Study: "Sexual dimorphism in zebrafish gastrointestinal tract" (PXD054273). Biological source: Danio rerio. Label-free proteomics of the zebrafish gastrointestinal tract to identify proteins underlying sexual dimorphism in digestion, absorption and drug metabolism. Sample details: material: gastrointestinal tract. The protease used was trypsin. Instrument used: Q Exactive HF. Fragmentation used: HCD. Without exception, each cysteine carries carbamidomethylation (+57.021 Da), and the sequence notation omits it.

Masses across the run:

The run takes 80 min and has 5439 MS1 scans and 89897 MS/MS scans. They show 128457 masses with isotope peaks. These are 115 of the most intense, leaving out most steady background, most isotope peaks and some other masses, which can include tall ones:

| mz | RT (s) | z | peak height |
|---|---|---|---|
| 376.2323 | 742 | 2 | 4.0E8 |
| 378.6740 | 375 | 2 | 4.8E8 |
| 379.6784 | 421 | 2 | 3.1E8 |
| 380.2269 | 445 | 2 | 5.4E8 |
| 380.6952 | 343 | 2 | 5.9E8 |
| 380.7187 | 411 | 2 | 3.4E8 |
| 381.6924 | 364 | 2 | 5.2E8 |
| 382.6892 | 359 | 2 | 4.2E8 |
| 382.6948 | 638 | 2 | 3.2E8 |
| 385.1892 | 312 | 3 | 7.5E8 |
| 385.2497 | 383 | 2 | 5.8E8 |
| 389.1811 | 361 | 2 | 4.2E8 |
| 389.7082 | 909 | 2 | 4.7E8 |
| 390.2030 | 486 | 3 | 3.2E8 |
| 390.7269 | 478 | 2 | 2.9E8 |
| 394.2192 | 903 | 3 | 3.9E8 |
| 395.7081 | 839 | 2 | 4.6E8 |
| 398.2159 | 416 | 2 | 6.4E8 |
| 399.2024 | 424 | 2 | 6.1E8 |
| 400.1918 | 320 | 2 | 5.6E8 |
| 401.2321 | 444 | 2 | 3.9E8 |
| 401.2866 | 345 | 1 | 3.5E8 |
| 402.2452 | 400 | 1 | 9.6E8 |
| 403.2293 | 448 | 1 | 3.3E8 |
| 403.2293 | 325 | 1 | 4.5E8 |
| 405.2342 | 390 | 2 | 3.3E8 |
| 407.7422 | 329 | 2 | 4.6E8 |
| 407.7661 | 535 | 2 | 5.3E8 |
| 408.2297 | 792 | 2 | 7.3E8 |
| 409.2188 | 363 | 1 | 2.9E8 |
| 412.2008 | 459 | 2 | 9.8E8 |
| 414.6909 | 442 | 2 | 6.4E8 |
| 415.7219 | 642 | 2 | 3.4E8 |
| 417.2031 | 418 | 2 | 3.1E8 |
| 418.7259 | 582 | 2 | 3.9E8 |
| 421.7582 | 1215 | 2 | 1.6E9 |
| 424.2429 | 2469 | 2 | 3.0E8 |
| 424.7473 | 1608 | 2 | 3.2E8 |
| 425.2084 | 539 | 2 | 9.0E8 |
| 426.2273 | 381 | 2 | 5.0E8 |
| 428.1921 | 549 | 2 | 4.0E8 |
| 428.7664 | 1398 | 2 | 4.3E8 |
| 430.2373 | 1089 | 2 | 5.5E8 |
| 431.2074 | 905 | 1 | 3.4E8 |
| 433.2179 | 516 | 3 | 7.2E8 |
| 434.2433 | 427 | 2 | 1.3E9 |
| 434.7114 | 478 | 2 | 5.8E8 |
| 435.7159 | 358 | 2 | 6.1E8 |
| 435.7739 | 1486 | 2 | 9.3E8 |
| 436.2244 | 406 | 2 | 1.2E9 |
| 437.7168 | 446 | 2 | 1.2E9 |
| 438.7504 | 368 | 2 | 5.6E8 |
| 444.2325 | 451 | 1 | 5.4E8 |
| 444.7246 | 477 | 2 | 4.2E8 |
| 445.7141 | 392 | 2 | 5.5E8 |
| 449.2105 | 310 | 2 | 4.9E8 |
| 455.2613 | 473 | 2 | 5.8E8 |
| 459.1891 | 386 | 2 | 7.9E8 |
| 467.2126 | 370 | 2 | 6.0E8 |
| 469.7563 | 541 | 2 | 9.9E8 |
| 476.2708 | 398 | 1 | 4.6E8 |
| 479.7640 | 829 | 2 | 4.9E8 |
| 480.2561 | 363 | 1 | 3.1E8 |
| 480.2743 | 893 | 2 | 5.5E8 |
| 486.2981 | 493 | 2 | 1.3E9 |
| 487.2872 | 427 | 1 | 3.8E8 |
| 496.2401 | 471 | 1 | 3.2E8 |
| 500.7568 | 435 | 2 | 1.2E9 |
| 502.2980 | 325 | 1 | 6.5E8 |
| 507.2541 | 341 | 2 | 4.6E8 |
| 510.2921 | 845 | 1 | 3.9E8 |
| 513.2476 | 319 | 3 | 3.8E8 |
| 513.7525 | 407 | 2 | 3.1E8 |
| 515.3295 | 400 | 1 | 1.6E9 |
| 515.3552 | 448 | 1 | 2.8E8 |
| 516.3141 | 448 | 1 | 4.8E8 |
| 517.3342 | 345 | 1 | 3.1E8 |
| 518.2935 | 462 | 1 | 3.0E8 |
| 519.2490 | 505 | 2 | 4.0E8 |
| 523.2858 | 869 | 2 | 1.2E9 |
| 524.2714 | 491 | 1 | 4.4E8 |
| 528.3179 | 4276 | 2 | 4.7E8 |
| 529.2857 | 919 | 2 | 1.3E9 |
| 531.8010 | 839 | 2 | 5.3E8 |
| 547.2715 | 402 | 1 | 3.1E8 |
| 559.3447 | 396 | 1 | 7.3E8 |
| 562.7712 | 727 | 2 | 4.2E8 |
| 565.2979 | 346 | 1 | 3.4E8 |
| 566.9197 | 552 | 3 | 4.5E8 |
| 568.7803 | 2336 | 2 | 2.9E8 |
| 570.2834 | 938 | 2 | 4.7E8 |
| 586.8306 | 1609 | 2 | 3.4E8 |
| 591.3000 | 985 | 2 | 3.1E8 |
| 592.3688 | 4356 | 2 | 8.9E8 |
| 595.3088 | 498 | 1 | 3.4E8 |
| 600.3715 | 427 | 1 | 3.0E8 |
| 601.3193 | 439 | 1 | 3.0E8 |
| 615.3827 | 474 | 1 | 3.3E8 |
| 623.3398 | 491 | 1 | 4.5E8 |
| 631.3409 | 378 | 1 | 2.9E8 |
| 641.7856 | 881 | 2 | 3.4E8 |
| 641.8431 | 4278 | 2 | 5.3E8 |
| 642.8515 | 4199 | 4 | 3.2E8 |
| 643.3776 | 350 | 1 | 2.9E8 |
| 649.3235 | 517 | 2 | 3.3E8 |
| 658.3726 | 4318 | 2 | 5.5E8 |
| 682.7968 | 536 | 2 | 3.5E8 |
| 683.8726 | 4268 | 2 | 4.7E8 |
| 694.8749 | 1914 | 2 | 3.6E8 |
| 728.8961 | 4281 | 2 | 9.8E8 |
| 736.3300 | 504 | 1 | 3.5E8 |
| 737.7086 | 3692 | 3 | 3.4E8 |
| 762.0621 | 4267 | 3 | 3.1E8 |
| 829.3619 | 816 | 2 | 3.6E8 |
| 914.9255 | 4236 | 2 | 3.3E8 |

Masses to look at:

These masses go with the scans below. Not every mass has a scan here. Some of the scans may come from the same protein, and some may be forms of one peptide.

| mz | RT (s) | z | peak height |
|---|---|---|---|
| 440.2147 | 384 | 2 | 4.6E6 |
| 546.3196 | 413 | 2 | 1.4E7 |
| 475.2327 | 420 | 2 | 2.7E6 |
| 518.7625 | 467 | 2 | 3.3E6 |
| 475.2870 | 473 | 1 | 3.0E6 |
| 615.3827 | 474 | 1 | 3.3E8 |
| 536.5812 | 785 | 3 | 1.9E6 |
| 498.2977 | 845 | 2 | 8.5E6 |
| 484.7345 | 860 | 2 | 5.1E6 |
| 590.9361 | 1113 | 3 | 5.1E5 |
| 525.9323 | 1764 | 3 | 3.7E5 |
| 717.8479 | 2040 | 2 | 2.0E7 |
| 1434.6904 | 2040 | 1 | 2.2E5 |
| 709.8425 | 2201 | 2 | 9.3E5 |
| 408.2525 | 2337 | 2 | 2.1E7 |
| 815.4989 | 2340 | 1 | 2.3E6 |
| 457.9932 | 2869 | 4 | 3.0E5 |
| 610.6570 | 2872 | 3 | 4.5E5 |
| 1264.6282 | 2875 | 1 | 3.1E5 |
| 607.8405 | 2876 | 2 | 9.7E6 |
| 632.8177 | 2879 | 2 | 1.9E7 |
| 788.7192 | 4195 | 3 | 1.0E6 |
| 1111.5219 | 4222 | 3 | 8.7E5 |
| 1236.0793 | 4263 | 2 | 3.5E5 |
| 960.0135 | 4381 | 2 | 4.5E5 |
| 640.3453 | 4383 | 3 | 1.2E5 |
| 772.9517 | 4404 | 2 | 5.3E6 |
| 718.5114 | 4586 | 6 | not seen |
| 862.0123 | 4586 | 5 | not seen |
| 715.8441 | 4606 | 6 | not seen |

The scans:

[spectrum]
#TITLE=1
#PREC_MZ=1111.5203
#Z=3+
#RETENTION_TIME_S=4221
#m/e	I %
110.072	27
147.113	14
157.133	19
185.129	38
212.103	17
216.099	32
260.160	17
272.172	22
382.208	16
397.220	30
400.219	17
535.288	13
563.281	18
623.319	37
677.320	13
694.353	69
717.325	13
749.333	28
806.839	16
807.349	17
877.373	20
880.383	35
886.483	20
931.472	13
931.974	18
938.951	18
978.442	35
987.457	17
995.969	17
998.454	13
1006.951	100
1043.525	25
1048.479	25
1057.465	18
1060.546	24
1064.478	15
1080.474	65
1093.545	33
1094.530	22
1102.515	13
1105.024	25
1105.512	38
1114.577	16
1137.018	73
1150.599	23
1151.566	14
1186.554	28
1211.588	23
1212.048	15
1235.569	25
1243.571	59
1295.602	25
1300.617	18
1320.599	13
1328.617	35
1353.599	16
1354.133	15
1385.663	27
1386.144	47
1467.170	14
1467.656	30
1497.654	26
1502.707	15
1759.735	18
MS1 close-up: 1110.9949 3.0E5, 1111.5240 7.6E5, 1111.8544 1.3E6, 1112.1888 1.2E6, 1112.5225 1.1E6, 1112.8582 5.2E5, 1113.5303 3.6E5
Annotation: 1006.951 is y19^2, 1137.018 is y21^2, 694.353 is y6, 1080.474 is y20^2, 1243.571 is y23^2, 185.129 is b2, 1105.512 is parent-H2O^3, 623.319 is y5, 978.442 is y18^2, 880.383 is y16^2, 1328.617 is y25^2, 1093.545 is y10, 216.099 is int SQ, 397.220 is y3, 749.333 is y14^2, 1186.554 is y22^2, 110.072 is imm. H, 1385.663 is y26^2, 1497.654 is y14, 1295.602 is y12, 1043.525 is b10-NH3, 1060.546 is b10, 157.133 is a2, 563.281 is b5, 1759.735 is y16, 400.219 is b4, 260.160 is y2, 382.208 is b4-H2O, 806.839 is y15^2, 1467.170 is y27^2, 998.454 is y19-NH3^2, 677.320 is b6, 717.325 is b7-NH3, 535.288 is a5
Peptide: LASQYNGLNVLM[Oxidation]GPVFDSDSDGRADAPEHIQ - 0.99
From: Venom phosphodiesterase CdcPDE (LOC100536156, A0AC58HZM9)

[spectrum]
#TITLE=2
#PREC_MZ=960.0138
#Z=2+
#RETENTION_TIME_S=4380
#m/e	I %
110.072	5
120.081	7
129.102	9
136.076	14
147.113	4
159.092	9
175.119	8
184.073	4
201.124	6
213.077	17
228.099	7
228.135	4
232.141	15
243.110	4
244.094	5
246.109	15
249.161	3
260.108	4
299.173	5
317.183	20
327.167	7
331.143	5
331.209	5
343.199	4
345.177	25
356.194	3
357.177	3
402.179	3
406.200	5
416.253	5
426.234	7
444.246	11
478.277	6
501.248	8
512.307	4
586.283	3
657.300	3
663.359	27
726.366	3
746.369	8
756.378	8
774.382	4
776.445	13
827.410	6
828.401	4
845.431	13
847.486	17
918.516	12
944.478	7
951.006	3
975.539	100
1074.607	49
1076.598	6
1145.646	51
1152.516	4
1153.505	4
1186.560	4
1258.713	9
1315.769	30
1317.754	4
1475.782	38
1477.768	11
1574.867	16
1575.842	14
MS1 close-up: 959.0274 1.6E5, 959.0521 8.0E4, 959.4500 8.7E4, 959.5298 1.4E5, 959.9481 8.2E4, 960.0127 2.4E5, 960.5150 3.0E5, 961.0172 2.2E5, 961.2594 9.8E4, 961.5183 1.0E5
Annotation: 975.539 is y10, 1145.646 is y12, 1074.607 is y11, 1475.782 is y15, 663.359 is y6, 345.177 is b4, 317.183 is a4, 847.486 is y8, 232.141 is y2, 246.109 is b3, 776.445 is y7, 918.516 is y9, 444.246 is b5, 175.119 is y1, 756.378 is b8-H2O, 426.234 is b5-H2O, 327.167 is b4-H2O, 228.099 is b3-H2O, 120.081 is imm. F, 827.410 is b9-H2O, 478.277 is y4, 331.143 is int CGL, 299.173 is int IGQ, 331.209 is y3, 416.253 is a5, 774.382 is b8, 228.135 is int AVG, 343.199 is int SGVV, 260.108 is int VC, 402.179 is int CGLA, 951.006 is parent-H2O^2
Peptide: TSGVVCGLAVGAAIGQFVGR - 0.99
From: GTPase IMAP family member 8 (zgc:172090, A8WFZ9)

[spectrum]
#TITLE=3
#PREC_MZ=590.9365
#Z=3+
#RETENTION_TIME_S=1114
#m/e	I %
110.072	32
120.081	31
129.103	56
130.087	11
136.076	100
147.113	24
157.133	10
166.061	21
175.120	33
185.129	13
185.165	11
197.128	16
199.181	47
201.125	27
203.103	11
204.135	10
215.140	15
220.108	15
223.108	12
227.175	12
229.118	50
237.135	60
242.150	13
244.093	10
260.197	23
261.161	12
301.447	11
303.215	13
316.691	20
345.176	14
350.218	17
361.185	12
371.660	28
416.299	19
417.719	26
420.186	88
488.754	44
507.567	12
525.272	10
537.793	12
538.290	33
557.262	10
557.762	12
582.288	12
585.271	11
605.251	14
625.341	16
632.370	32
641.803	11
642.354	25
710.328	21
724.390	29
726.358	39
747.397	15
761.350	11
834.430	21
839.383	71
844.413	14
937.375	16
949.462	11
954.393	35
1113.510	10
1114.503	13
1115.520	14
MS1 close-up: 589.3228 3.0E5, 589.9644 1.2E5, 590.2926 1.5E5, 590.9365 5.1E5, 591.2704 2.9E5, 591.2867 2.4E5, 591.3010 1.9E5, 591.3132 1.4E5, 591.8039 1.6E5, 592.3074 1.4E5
Annotation: 136.076 is imm. Y, 175.120 is y1, 632.370 is y5, 110.072 is imm. H, 120.081 is imm. F, 417.719 is y7^2, 710.328 is y12^2, 834.430 is y7, 316.691 is y5^2, 416.299 is y3, 937.375 is b8, 747.397 is y6, 303.215 is y2, 223.108 is a2, 641.803 is y11^2, 949.462 is y8, 585.271 is parent-NH3^3
Peptide: YSTHADFDSDSELKR - 0.99
From: GTPase IMAP family member 8 (zgc:172090, A8WFZ9)

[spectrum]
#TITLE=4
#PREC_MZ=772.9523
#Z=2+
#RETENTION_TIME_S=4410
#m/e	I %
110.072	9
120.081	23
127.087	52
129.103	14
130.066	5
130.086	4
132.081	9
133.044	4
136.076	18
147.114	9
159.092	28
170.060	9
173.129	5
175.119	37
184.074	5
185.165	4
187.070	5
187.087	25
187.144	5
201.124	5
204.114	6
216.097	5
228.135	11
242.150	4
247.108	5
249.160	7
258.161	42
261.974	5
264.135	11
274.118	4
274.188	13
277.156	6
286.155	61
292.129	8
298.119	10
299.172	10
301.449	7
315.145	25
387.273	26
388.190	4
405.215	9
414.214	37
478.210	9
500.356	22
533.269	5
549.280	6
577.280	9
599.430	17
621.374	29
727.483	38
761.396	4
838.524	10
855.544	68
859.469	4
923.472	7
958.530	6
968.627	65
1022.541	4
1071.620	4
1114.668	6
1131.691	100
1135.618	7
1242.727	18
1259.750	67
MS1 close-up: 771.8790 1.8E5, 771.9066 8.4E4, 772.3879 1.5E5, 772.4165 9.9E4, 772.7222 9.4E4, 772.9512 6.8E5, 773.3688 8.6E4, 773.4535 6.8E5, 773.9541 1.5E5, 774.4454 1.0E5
Annotation: 1131.691 is y9, 855.544 is y7, 1259.750 is y10, 968.627 is y8, 286.155 is b2, 258.161 is a2, 727.483 is y6, 175.119 is y1, 414.214 is b3, 159.092 is imm. W, 387.273 is y3, 315.145 is int WQ, 500.356 is y4, 136.076 is imm. Y, 1242.727 is y10-NH3, 599.430 is y5, 274.188 is y2, 228.135 is int QV, 264.135 is int QY-CO, 838.524 is y7-NH3, 405.215 is int QYL, 577.280 is b4, 478.210 is int WQY, 292.129 is int QY, 249.160 is int YL-CO, 1114.668 is y9-NH3, 549.280 is a4, 277.156 is int YL, 533.269 is int QYLQ, 242.150 is int LQ
Peptide: VWQYLQQVLLVR - 0.99
From: Venom phosphodiesterase CdcPDE (LOC100536156, A0AC58HZM9)

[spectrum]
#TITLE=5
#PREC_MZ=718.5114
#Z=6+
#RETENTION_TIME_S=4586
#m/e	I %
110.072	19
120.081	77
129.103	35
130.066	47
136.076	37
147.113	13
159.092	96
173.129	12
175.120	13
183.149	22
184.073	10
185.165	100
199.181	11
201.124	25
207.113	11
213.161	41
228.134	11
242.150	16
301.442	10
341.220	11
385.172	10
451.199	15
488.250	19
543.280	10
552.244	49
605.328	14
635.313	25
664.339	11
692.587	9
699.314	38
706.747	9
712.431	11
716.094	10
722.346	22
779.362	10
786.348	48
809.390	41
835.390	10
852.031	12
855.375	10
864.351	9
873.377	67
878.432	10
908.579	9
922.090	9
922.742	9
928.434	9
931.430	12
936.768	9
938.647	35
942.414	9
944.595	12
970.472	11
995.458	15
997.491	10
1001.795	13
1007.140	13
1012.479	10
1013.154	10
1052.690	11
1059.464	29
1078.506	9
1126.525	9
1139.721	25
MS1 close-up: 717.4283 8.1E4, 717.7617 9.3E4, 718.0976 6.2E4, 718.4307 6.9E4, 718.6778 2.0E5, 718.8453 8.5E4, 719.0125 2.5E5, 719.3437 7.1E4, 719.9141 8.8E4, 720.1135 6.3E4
Annotation: 185.165 is a2, 159.092 is imm. W, 120.081 is imm. F, 873.377 is y7, 552.244 is y4, 786.348 is y6, 213.161 is b2, 699.314 is y5, 136.076 is imm. Y, 1059.464 is y8, 722.346 is y6-CH4SO, 488.250 is y4-CH4SO, 110.072 is imm. H, 242.150 is int LQ, 995.458 is y8-CH4SO, 451.199 is y3, 175.120 is y1, 341.220 is b3, 228.134 is int VQ, 543.280 is b5, 1013.154 is b26^3, 855.375 is y7-H2O, 997.491 is b17-NH3^2
Peptide: VLQSDVQYCVLNHHGFITAYNTHTHTPIWSSFTM[Oxidation]ER - 0.90
From: Venom phosphodiesterase CdcPDE (LOC100536156, A0AC58HZM9)

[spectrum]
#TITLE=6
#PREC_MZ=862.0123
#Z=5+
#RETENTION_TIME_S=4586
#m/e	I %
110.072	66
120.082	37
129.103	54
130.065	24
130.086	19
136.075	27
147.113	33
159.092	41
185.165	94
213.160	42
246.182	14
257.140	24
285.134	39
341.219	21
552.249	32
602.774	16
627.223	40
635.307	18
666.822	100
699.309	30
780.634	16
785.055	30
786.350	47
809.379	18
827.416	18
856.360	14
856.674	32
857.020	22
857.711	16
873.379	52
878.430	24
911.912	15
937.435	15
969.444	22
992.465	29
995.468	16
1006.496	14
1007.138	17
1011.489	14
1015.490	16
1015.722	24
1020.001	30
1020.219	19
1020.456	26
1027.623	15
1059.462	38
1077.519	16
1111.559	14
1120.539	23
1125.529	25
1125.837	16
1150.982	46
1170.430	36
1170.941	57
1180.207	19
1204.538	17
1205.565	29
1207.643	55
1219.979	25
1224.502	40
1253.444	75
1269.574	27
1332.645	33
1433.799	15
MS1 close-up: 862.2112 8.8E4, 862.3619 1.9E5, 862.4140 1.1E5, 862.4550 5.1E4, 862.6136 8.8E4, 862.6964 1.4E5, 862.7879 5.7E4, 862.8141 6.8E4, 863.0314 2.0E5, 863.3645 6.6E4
The same neutral mass as scan 5, in a different charge state and at about the same time. The peaks in common include scan 5's b2, b3, y4, y5, y6, y7 and y8.
Annotation: 185.165 is a2, 110.072 is imm. H, 873.379 is y7, 786.350 is y6, 213.160 is b2, 159.092 is imm. W, 1059.462 is y8, 120.082 is imm. F, 552.249 is y4, 699.309 is y5, 1269.574 is y10, 136.075 is imm. Y, 341.219 is b3, 635.307 is y10^2, 809.379 is y7-CH4SO, 856.360 is y7-NH3
Peptide: VLQSDVQYCVLNHHGFITAYNTHTHTPIWSSFTM[Oxidation]ER - 0.60
From: Venom phosphodiesterase CdcPDE (LOC100536156, A0AC58HZM9), if the peptide is right

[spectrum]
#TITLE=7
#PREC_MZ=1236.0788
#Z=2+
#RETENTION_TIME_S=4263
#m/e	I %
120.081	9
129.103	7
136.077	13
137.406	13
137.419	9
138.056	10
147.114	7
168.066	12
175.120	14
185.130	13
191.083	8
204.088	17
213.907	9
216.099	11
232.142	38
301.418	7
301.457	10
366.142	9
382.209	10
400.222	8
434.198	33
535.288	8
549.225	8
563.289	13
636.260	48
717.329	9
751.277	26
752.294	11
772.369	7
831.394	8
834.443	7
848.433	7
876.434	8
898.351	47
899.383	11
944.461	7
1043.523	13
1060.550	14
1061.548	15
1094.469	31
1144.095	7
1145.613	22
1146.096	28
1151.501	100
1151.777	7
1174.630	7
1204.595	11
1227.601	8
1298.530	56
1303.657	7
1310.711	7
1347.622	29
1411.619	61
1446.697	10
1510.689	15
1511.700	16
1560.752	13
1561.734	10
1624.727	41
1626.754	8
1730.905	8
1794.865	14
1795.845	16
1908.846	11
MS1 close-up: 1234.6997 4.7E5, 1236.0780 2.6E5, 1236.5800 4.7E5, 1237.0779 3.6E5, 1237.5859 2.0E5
Compared with scan 1, this peptide measures about 861.40 Da lighter. Shared peaks include that scan's b2, b4, b5 and b10. Shifted by that mass: scan 1's y10 to 232.142 (y2 here), y12 to 434.198 (y4 here), y14 to 636.260 (y6 here), y16 to 898.351 (y8 here).
Annotation: 1151.501 is y11, 1411.619 is y13, 1298.530 is y12, 636.260 is y6, 898.351 is y8, 1624.727 is y15, 232.142 is y2, 434.198 is y4, 1094.469 is y10, 1347.622 is y13-CH4SO, 751.277 is y7, 1511.700 is y14 iso1, 1061.548 is b10 iso1, 1510.689 is y14, 1060.550 is b10, 1794.865 is y17, 175.120 is y1, 136.077 is imm. Y, 1043.523 is b10-NH3, 563.289 is b5, 185.130 is b2, 1908.846 is y18, 216.099 is int SQ, 1446.697 is y14-CH4SO, 382.209 is b4-H2O, 717.329 is b7-NH3, 120.081 is imm. F, 535.288 is a5, 400.222 is b4, 549.225 is y5, 1303.657 is b12-NH3, 944.461 is b9-NH3
Peptide: LASQYNGLNVLM[Oxidation]GPVFDSDSDGR - 0.99
From: Venom phosphodiesterase CdcPDE (LOC100536156, A0AC58HZM9)

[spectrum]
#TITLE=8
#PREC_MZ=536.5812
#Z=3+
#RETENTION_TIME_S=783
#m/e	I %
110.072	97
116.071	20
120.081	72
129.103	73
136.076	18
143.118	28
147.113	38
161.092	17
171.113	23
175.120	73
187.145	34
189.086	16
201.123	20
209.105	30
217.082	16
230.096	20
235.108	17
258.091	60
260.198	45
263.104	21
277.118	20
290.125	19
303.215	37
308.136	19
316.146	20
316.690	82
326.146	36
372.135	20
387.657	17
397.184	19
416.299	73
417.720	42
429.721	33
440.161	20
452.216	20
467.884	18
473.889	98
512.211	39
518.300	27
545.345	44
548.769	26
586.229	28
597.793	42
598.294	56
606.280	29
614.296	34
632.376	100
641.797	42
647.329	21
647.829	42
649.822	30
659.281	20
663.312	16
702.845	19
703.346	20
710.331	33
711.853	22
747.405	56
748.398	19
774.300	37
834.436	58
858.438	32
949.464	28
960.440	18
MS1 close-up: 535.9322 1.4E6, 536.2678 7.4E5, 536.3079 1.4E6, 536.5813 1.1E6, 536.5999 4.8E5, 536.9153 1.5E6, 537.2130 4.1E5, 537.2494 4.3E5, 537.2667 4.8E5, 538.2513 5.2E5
Against scan 3, this peptide measures about 163.07 Da lighter. Recurring here: that scan's y5, y5^2, y6, y7, y7^2, y8, y11^2 and y12^2. Moved by the same mass: scan 3's b8 to 774.300 (b7 here).
Annotation: 632.376 is y5, 473.889 is y12^3, 110.072 is imm. H, 316.690 is y5^2, 175.120 is y1, 416.299 is y3, 120.081 is imm. F, 834.436 is y7, 747.405 is y6, 545.345 is y4, 641.797 is y11^2, 417.720 is y7^2, 512.211 is b5, 774.300 is b7, 303.215 is y2, 326.146 is b3, 710.331 is y12^2, 209.105 is int HA, 606.280 is y10^2, 949.464 is y8, 548.769 is y9^2, 263.104 is int DF, 659.281 is b6, 308.136 is b3-H2O, 397.184 is b4, 387.657 is b7^2, 235.108 is int DF-CO, 161.092 is a2, 217.082 is int SE, 189.086 is b2
Peptide: STHADFDSDSELKR - 0.99
From: GTPase IMAP family member 8 (zgc:172090, A8WFZ9)

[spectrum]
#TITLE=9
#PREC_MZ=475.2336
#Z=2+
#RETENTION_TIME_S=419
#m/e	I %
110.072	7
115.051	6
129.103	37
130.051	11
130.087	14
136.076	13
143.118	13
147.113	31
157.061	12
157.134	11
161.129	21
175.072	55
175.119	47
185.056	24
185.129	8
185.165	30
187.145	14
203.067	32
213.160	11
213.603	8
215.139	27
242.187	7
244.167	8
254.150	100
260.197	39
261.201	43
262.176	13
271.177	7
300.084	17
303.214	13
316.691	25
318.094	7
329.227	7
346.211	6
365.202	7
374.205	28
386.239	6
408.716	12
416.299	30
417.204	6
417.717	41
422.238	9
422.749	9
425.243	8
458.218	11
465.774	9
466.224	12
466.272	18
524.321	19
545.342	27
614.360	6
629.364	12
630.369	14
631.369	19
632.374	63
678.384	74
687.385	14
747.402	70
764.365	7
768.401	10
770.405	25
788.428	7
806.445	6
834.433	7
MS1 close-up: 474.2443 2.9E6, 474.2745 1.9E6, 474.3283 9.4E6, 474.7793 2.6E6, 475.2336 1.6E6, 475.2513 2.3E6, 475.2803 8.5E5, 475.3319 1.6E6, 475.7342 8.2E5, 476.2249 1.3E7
Compared with scan 8, this peptide measures about 658.27 Da lighter. The peaks in common include scan 8's y2, y3, y4, y5, y5^2, y6, y7 and y7^2.
Annotation: 747.402 is y6, 632.374 is y5, 175.072 is a2, 175.119 is y1, 417.717 is y7^2, 203.067 is b2, 416.299 is y3, 374.205 is y6^2, 545.342 is y4, 316.691 is y5^2, 185.056 is b2-H2O, 300.084 is b3-H2O, 303.214 is y2, 466.224 is parent-H2O^2, 408.716 is y7-H2O^2, 318.094 is b3, 834.433 is y7, 365.202 is y6-H2O^2, 614.360 is y5-H2O
Peptide: DSDSELKR - 0.99
From: GTPase IMAP family member 8 (zgc:172090, A8WFZ9)

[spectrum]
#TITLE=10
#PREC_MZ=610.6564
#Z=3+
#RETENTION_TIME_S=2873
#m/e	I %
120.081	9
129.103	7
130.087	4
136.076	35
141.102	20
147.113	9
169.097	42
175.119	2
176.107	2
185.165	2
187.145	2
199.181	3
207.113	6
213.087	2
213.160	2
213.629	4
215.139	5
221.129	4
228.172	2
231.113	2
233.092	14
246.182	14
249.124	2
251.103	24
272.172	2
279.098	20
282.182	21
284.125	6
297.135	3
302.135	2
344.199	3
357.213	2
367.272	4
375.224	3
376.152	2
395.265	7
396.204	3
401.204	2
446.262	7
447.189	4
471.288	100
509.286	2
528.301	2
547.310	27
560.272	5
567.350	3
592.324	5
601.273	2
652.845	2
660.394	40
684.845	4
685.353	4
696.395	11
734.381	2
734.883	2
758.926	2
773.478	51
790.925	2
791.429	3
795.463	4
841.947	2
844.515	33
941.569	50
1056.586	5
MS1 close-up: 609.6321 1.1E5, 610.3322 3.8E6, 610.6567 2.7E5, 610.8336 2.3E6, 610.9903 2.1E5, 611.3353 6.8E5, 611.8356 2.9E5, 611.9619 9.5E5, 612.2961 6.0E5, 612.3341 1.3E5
Annotation: 120.081 is imm. F, 221.129 is a2, 685.353 is y11^2 iso1, 684.845 is y11^2, 791.429 is y13^2 iso1, 344.199 is b3-H2O, 734.883 is y12^2 iso1, 790.925 is y13^2, 734.381 is y12^2, 249.124 is b2, 231.113 is b2-H2O, 175.119 is y1, 652.845 is y11-CH4SO^2, 758.926 is y13-CH4SO^2
Peptide: FTLVLFTHADKPHM[Oxidation]R selected as M+1 - 0.25
From: GTPase IMAP family member 8 (zgc:172090, A8WFZ9), if the peptide is right

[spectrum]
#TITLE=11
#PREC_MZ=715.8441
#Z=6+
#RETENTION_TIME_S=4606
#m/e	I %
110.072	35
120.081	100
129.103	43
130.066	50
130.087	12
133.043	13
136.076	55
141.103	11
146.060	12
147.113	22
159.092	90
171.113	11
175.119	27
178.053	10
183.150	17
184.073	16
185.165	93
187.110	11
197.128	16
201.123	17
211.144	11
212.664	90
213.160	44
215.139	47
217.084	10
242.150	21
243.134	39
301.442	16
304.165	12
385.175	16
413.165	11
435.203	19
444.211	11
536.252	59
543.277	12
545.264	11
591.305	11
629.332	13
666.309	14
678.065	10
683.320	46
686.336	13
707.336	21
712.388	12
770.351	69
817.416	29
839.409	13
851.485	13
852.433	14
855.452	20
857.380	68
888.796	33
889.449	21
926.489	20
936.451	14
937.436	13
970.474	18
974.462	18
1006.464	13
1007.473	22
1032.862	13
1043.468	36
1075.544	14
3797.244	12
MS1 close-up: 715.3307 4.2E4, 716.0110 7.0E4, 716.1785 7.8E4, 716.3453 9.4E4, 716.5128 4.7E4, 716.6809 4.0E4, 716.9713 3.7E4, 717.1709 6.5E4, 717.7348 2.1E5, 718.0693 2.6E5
Compared with scan 5, this peptide measures about 16.00 Da lighter. Shared peaks include scan 5's b2, b5 and y1. Moved by the same mass: scan 5's y3 to 435.203, y4 to 536.252, y5 to 683.320, y6 to 770.351, y7 to 857.380.
Annotation: 120.081 is imm. F, 185.165 is a2, 159.092 is imm. W, 770.351 is y6, 857.380 is y7, 536.252 is y4, 136.076 is imm. Y, 215.139 is int IT, 683.320 is y5, 213.160 is b2, 1043.468 is y8, 110.072 is imm. H, 175.119 is y1, 242.150 is int LQ, 435.203 is y3, 183.150 is int PI-CO, 197.128 is int IT-H2O, 133.043 is imm. C(cam), 543.277 is b5, 304.165 is y2, 211.144 is int PI, 444.211 is int LQSD
Peptide: VLQSDVQYCVLNHHGFITAYNTHTHTPIWSSFTMER - 0.90
From: Venom phosphodiesterase CdcPDE (LOC100536156, A0AC58HZM9)

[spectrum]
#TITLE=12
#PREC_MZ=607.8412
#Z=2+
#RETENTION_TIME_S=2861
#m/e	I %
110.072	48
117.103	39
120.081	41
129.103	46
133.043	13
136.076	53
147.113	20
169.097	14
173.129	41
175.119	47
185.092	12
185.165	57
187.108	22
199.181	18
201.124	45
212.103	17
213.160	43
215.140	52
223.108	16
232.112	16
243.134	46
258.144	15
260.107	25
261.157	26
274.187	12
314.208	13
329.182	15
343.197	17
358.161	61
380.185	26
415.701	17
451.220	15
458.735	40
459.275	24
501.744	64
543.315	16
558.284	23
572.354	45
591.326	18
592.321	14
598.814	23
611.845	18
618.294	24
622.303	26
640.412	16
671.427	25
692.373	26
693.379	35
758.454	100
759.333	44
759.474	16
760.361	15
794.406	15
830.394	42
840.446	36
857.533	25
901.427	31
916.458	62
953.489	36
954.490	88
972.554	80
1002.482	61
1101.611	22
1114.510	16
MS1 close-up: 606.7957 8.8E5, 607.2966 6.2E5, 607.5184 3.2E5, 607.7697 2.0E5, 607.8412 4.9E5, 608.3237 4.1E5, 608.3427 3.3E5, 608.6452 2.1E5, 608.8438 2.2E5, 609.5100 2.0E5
Annotation: 758.454 is y7, 972.554 is y9, 358.161 is b3, 215.140 is a2, 175.119 is y1, 243.134 is b2, 572.354 is y5, 671.427 is y6, 857.533 is y8, 459.275 is y4, 1101.611 is y10
Peptide: IEDVSVLVNAR - 0.99
From: Venom phosphodiesterase CdcPDE (LOC100536156, A0AC58HZM9)

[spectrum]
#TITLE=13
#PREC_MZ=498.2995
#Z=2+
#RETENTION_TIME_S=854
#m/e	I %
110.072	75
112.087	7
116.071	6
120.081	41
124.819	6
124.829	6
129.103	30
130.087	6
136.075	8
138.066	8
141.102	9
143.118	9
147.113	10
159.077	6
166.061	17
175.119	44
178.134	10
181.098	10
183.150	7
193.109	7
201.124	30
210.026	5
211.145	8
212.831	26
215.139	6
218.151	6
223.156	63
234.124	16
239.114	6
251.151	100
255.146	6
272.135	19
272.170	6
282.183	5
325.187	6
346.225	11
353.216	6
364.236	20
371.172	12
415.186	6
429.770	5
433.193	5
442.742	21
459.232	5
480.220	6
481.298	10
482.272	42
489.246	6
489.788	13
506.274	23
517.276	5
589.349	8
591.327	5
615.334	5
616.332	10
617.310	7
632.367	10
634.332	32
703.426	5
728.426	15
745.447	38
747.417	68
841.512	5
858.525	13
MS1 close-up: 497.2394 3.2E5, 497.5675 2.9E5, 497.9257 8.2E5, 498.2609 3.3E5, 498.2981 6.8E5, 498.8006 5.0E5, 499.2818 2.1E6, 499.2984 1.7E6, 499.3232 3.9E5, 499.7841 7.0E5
Annotation: 251.151 is b2, 110.072 is imm. H, 223.156 is a2, 175.119 is y1, 120.081 is imm. F, 745.447 is y6, 364.236 is b3, 728.426 is y6-NH3, 858.525 is y7, 489.788 is parent-NH3^2, 346.225 is b3-H2O, 632.367 is y5, 112.087 is imm. R-NH3, 272.170 is y2, 255.146 is y2-NH3, 841.512 is y7-NH3, 429.770 is y7^2, 615.334 is y5-NH3
Peptide: HLLFGRPR - 0.98
From: Venom phosphodiesterase CdcPDE (LOC100536156, A0AC58HZM9)

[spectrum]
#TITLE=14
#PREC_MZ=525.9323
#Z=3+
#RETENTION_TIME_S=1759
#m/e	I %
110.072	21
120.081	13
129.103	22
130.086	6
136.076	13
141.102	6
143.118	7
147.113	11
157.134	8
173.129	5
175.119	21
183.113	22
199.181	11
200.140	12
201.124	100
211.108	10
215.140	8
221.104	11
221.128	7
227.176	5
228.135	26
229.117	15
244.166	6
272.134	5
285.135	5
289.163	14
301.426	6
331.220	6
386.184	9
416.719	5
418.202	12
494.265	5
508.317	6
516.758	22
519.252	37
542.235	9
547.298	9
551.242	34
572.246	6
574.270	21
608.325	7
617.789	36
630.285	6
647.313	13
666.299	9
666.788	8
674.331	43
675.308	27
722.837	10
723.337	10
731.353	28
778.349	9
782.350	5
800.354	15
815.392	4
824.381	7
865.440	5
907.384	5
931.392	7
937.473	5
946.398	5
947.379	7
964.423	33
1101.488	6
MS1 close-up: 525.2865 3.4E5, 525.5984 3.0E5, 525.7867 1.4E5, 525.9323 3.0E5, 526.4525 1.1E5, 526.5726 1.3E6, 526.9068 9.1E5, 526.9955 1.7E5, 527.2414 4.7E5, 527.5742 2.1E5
Annotation: 674.331 is y12^2, 617.789 is y11^2, 731.353 is y13^2, 228.135 is b2, 516.758 is y9^2, 574.270 is y10^2, 175.119 is y1, 200.140 is a2, 723.337 is y13-NH3^2 iso1, 722.837 is y13-NH3^2, 211.108 is b2-NH3, 547.298 is y4, 331.220 is y2, 416.719 is y7^2
Peptide: LNLSDAEVADSERR selected as M+1 - 0.99
From: Venom phosphodiesterase CdcPDE (LOC100536156, A0AC58HZM9)

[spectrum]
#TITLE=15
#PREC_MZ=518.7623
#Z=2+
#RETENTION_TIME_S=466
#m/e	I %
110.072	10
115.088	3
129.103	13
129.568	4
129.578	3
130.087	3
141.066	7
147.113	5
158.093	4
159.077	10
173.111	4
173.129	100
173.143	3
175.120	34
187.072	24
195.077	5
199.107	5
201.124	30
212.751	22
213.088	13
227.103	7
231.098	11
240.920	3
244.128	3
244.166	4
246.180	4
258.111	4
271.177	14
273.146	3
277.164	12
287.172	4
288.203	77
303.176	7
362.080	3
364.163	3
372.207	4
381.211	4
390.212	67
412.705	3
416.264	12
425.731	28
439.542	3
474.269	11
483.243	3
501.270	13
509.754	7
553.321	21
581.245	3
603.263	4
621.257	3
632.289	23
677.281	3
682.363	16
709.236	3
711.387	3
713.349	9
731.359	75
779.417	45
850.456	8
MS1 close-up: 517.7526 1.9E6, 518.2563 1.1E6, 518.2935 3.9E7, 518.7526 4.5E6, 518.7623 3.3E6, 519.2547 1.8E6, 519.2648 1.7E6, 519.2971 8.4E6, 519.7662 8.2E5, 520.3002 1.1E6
Annotation: 390.212 is y6^2, 779.417 is y6, 175.120 is y1, 425.731 is y7^2, 187.072 is b2, 553.321 is y4, 682.363 is y5, 277.164 is y4^2, 416.264 is y3, 159.077 is a2, 110.072 is imm. H, 850.456 is y7, 509.754 is parent-H2O^2, 303.176 is y2, 381.211 is y6-H2O^2, 158.093 is y1-NH3, 258.111 is b3, 483.243 is y8^2, 621.257 is b6, 364.163 is int PEH
Peptide: ADAPEHIQR - 0.99
From: Venom phosphodiesterase CdcPDE (LOC100536156, A0AC58HZM9)

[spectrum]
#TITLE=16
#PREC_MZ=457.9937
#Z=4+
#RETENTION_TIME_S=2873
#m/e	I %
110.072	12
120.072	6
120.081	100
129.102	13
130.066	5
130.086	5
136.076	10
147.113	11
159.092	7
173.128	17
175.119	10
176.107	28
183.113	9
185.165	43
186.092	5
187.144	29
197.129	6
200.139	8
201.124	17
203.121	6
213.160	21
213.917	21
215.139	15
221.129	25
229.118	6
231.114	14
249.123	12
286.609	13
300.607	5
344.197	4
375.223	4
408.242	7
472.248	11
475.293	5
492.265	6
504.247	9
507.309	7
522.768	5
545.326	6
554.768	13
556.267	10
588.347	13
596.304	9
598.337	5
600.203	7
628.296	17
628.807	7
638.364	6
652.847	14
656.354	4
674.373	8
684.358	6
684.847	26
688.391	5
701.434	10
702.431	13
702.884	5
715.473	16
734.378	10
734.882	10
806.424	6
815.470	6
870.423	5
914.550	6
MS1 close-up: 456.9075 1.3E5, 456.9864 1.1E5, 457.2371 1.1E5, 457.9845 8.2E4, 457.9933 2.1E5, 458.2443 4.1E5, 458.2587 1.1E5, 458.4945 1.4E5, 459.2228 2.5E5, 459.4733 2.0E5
Annotation: 120.081 is imm. F, 684.847 is y11^2, 221.129 is a2, 628.296 is y10^2, 231.114 is b2-H2O, 652.847 is y11-CH4SO^2, 554.768 is y9^2, 249.123 is b2, 110.072 is imm. H, 472.248 is y8-CH4SO^2, 734.882 is y12^2 iso1, 556.267 is y4, 175.119 is y1, 734.378 is y12^2, 596.304 is y10-CH4SO^2, 504.247 is y8^2, 806.424 is y7-CH4SO, 684.358 is y5, 492.265 is y4-CH4SO, 522.768 is y9-CH4SO^2, 870.423 is y7, 186.092 is y4^3, 344.197 is b3-H2O
Peptide: FTLVLFTHADKPHM[Oxidation]R - 0.99
From: GTPase IMAP family member 8 (zgc:172090, A8WFZ9)

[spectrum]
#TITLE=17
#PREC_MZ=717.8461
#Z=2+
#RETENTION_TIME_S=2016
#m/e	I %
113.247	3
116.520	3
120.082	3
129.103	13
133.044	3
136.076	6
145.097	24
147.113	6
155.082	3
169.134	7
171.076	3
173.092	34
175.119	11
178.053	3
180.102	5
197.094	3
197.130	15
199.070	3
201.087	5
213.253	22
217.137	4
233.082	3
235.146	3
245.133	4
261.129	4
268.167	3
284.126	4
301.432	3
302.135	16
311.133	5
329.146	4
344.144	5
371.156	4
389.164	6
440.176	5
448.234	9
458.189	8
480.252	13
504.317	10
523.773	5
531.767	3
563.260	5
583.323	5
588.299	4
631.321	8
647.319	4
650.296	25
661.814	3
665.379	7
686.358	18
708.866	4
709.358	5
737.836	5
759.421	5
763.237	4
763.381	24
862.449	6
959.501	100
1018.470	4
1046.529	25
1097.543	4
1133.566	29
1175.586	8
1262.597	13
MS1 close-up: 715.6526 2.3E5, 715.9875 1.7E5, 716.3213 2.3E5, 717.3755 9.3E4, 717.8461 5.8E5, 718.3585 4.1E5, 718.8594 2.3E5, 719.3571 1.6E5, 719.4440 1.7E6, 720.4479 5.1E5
Annotation: 959.501 is y8, 173.092 is b2, 1133.566 is y10, 650.296 is y5, 1046.529 is y9, 763.381 is y6, 145.097 is a2, 302.135 is b3, 197.130 is int PV, 480.252 is y8^2, 1262.597 is y11, 175.119 is y1, 448.234 is y3, 458.189 is b5-H2O, 169.134 is int PV-CO, 862.449 is y7, 389.164 is b4, 201.087 is int AE, 563.260 is y4, 523.773 is y9^2, 284.126 is b3-H2O, 371.156 is b4-H2O, 155.082 is b2-H2O, 133.044 is imm. C(cam)
Peptide: TAESSPVLSDCLR - 0.99
From: Venom phosphodiesterase CdcPDE (LOC100536156, A0AC58HZM9)

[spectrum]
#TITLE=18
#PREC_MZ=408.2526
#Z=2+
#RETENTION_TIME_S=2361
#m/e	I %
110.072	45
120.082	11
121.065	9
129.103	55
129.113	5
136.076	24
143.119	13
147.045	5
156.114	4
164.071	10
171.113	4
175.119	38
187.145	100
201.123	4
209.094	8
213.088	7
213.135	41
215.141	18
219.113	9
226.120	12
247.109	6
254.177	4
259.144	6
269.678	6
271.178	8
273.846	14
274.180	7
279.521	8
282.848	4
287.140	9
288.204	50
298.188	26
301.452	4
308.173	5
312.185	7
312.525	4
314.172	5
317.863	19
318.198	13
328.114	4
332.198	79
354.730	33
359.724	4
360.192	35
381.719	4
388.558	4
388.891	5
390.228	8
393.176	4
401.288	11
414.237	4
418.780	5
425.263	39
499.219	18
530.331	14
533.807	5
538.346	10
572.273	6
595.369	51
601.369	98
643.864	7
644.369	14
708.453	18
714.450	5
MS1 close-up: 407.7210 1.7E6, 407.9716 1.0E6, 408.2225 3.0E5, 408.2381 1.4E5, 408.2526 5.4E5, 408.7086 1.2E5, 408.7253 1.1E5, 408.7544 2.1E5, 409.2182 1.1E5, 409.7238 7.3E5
Annotation: 187.145 is a2, 601.369 is y5, 288.204 is y2, 175.119 is y1, 215.141 is b2, 530.331 is y4, 401.288 is y3, 271.178 is y2-NH3, 314.172 is int LAE, 129.113 is imm. R, 714.450 is y6
Peptide: TLAELIR - 0.99
From: GTPase IMAP family member 8 (zgc:172090, A8WFZ9)

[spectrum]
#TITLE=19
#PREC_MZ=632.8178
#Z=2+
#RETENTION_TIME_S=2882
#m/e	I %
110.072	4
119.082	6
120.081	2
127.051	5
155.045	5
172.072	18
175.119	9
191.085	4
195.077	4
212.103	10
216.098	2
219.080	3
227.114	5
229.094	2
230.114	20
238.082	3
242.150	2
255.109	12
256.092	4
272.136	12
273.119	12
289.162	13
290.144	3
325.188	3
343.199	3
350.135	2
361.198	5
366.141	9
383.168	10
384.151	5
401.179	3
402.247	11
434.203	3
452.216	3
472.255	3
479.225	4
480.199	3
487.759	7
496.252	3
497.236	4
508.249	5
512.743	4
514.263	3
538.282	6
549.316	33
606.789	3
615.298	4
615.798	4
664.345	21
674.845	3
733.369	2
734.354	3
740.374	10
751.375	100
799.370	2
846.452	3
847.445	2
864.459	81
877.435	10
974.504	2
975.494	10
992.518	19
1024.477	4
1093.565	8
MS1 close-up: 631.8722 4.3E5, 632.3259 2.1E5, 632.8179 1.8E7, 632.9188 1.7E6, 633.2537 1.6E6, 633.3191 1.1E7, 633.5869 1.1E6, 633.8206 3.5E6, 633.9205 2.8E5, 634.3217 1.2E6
Annotation: 751.375 is y6, 864.459 is y7, 549.316 is y4, 664.345 is y5, 230.114 is int TQ, 992.518 is y8, 172.072 is b2, 289.162 is y2, 273.119 is b3, 272.136 is y2-NH3, 255.109 is b3-H2O, 402.247 is y3, 383.168 is b4-H2O, 212.103 is int TQ-H2O, 975.494 is y8-NH3, 175.119 is y1, 1093.565 is y9, 487.759 is y8-H2O^2, 538.282 is y9-H2O^2, 384.151 is b4-NH3, 155.045 is b2-NH3, 497.236 is b5-NH3, 256.092 is b3-NH3, 496.252 is b5-H2O, 401.179 is b4, 514.263 is b5, 846.452 is y7-H2O, 734.354 is y6-NH3, 343.199 is int TQL, 325.188 is int TQL-H2O, 120.081 is imm. F, 350.135 is int SDF, 974.504 is y8-H2O, 242.150 is int QL, 216.098 is int NT, 733.369 is y6-H2O
Peptide: GNTQLSDFINR - 0.99
From: GTPase IMAP family member 8 (zgc:172090, A8WFZ9)

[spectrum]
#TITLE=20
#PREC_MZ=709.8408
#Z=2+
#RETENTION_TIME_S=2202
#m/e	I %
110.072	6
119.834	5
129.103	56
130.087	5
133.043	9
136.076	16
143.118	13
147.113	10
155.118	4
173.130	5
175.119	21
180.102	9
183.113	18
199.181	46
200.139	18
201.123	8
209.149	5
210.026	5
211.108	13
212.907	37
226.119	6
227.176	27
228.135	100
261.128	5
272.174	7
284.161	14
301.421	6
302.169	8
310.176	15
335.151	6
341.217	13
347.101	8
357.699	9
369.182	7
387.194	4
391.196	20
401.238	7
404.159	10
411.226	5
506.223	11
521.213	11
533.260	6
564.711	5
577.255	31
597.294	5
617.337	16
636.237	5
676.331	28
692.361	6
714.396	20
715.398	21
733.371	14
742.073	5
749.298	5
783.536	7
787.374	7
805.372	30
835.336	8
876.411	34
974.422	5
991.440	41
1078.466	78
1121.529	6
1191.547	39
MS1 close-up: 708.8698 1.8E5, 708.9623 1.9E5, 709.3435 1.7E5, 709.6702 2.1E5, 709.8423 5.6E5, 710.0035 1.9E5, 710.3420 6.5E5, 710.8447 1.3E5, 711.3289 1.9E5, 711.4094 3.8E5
Annotation: 228.135 is b2, 1078.466 is y10, 991.440 is y9, 1191.547 is y11, 876.411 is y8, 577.255 is y5, 805.372 is y7, 676.331 is y6, 175.119 is y1, 391.196 is y3, 183.113 is int LS-H2O, 200.139 is a2, 211.108 is b2-NH3, 341.217 is b3, 506.223 is y4, 201.123 is int LS, 411.226 is b4-NH3, 597.294 is b6-NH3, 173.130 is int LS-CO, 974.422 is y9-NH3
Peptide: LNLSDAEVADSER - 0.99
From: Venom phosphodiesterase CdcPDE (LOC100536156, A0AC58HZM9)

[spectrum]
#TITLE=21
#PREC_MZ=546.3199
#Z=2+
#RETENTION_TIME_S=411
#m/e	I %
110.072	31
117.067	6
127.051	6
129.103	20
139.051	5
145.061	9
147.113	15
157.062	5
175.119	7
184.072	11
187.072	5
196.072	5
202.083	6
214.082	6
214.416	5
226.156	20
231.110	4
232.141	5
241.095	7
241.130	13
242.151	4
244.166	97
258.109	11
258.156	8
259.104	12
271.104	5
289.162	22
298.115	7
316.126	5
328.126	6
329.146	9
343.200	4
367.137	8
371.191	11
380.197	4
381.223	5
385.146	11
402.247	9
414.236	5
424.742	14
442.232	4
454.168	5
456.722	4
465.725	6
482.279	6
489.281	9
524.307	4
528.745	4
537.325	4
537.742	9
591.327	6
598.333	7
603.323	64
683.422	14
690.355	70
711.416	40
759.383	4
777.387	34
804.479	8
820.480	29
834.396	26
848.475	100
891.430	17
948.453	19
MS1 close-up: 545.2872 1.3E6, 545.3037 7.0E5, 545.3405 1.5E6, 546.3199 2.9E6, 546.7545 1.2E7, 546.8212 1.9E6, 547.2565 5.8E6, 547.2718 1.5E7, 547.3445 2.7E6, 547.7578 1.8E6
Annotation: 848.475 is b8, 244.166 is y2, 711.416 is b7, 110.072 is imm. H, 820.480 is a8, 226.156 is y2-H2O, 129.103 is y1-H2O, 147.113 is y1, 683.422 is a7, 424.742 is b8^2, 241.130 is b2-NH3, 258.156 is b2, 598.333 is b6, 591.327 is int PTAAIH, 381.223 is y3
Peptide: TRPTAAIHPK - 0.80
From: Venom phosphodiesterase CdcPDE (LOC100536156, A0AC58HZM9), if the peptide is right

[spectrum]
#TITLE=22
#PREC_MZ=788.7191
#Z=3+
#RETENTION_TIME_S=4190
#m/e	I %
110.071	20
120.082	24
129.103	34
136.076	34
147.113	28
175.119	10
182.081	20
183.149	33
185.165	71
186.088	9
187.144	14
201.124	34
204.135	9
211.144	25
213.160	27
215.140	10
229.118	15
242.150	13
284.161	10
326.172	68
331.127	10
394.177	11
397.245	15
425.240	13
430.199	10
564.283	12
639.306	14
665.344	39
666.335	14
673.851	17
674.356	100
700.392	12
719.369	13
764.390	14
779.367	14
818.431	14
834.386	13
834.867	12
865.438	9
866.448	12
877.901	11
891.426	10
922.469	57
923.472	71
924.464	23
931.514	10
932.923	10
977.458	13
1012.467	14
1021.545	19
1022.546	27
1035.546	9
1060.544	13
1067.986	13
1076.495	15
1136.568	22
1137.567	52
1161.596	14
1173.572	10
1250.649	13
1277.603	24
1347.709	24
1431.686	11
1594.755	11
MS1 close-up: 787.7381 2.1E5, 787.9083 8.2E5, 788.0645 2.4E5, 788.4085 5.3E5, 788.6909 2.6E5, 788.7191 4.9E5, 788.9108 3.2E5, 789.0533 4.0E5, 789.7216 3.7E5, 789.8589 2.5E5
Annotation: 185.165 is a2, 136.076 is imm. Y, 213.160 is b2, 120.082 is imm. F, 110.071 is imm. H, 182.081 is y1, 1076.495 is y18^2, 1012.467 is y17^2, 1067.986 is y18-NH3^2, 1431.686 is y12, 1594.755 is y13
Peptide: VLQSDVQYCVLNHHGFITAY - 0.70
From: Venom phosphodiesterase CdcPDE (LOC100536156, A0AC58HZM9), if the peptide is right

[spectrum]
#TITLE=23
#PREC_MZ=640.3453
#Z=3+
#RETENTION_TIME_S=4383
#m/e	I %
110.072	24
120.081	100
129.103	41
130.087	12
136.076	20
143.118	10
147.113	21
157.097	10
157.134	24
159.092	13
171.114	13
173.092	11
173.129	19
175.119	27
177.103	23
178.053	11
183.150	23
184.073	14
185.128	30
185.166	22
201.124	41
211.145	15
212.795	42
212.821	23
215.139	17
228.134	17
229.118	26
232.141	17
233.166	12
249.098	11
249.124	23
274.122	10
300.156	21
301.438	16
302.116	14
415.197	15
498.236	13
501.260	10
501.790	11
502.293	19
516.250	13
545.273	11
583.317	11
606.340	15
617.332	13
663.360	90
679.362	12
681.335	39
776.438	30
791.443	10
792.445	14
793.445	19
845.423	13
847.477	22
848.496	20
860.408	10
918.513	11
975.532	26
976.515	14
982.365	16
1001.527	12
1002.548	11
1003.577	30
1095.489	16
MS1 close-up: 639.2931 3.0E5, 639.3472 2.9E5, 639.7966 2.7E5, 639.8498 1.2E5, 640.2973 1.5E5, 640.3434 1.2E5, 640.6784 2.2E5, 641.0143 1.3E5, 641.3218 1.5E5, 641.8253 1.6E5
The same neutral mass as scan 2, at another charge and at about the same time. Shared peaks include that scan's y1, y2, y6, y7, y8, y9 and y10.
Annotation: 120.081 is imm. F, 663.360 is y6, 776.438 is y7, 175.119 is y1, 975.532 is y10, 847.477 is y8, 232.141 is y2, 228.134 is int AVG, 606.340 is y5, 845.423 is b9, 1001.527 is b11, 918.513 is y9
Peptide: TSGVVCGLAVGAAIGQFVGR - 0.90
From: GTPase IMAP family member 8 (zgc:172090, A8WFZ9)

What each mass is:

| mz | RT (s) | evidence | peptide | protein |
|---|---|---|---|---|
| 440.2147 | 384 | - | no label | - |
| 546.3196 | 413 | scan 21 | TRPTAAIHPK (uncertain) | Venom phosphodiesterase CdcPDE (A0AC58HZM9), if the peptide is right |
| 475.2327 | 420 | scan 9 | DSDSELKR | GTPase IMAP family member 8 (A8WFZ9) |
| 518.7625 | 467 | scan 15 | ADAPEHIQR | Venom phosphodiesterase CdcPDE (A0AC58HZM9) |
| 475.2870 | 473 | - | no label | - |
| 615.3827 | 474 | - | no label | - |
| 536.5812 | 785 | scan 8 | STHADFDSDSELKR | GTPase IMAP family member 8 (A8WFZ9) |
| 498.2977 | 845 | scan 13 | HLLFGRPR | Venom phosphodiesterase CdcPDE (A0AC58HZM9) |
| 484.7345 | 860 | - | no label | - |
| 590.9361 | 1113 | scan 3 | YSTHADFDSDSELKR | GTPase IMAP family member 8 (A8WFZ9) |
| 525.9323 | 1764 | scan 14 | LNLSDAEVADSERR selected as M+1 | Venom phosphodiesterase CdcPDE (A0AC58HZM9) |
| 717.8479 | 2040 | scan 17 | TAESSPVLSDCLR | Venom phosphodiesterase CdcPDE (A0AC58HZM9) |
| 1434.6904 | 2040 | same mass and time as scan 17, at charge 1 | TAESSPVLSDCLR | Venom phosphodiesterase CdcPDE (A0AC58HZM9) |
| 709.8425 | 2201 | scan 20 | LNLSDAEVADSER | Venom phosphodiesterase CdcPDE (A0AC58HZM9) |
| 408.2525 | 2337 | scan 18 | TLAELIR | GTPase IMAP family member 8 (A8WFZ9) |
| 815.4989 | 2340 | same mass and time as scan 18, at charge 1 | TLAELIR | GTPase IMAP family member 8 (A8WFZ9) |
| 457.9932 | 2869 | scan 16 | FTLVLFTHADKPHM[Oxidation]R | GTPase IMAP family member 8 (A8WFZ9) |
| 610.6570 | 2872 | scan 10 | FTLVLFTHADKPHM[Oxidation]R selected as M+1 (only a guess) | GTPase IMAP family member 8 (A8WFZ9), if the peptide is right |
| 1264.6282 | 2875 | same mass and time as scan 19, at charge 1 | GNTQLSDFINR | GTPase IMAP family member 8 (A8WFZ9) |
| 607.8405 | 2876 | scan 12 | IEDVSVLVNAR | Venom phosphodiesterase CdcPDE (A0AC58HZM9) |
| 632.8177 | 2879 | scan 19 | GNTQLSDFINR | GTPase IMAP family member 8 (A8WFZ9) |
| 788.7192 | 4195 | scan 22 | VLQSDVQYCVLNHHGFITAY (uncertain) | Venom phosphodiesterase CdcPDE (A0AC58HZM9), if the peptide is right |
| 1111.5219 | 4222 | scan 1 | LASQYNGLNVLM[Oxidation]GPVFDSDSDGRADAPEHIQ | Venom phosphodiesterase CdcPDE (A0AC58HZM9) |
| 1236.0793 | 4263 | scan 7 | LASQYNGLNVLM[Oxidation]GPVFDSDSDGR | Venom phosphodiesterase CdcPDE (A0AC58HZM9) |
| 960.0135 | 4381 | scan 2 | TSGVVCGLAVGAAIGQFVGR | GTPase IMAP family member 8 (A8WFZ9) |
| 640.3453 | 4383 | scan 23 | TSGVVCGLAVGAAIGQFVGR | GTPase IMAP family member 8 (A8WFZ9) |
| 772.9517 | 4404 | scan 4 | VWQYLQQVLLVR | Venom phosphodiesterase CdcPDE (A0AC58HZM9) |
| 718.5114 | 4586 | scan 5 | VLQSDVQYCVLNHHGFITAYNTHTHTPIWSSFTM[Oxidation]ER | Venom phosphodiesterase CdcPDE (A0AC58HZM9) |
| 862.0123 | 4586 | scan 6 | VLQSDVQYCVLNHHGFITAYNTHTHTPIWSSFTM[Oxidation]ER (uncertain) | Venom phosphodiesterase CdcPDE (A0AC58HZM9), if the peptide is right |
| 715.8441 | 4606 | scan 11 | VLQSDVQYCVLNHHGFITAYNTHTHTPIWSSFTMER | Venom phosphodiesterase CdcPDE (A0AC58HZM9) |

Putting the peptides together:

- Scans 1, 4, 5, 7, 11, 12, 13, 14, 15, 17 and 20: 10 peptides of Venom phosphodiesterase CdcPDE (LOC100536156, A0AC58HZM9). These scans cover residues 448-458, 582-652 and 710-753 of its 857 residues. Scans 6, 21 and 22 may belong here too.
- Scans 2, 3, 8, 9, 16, 18, 19 and 23: 7 peptides of GTPase IMAP family member 8 (zgc:172090, A8WFZ9). These scans cover residues 77-91, 134-166 and 379-398 of its 423 residues. Scan 10 may belong here too.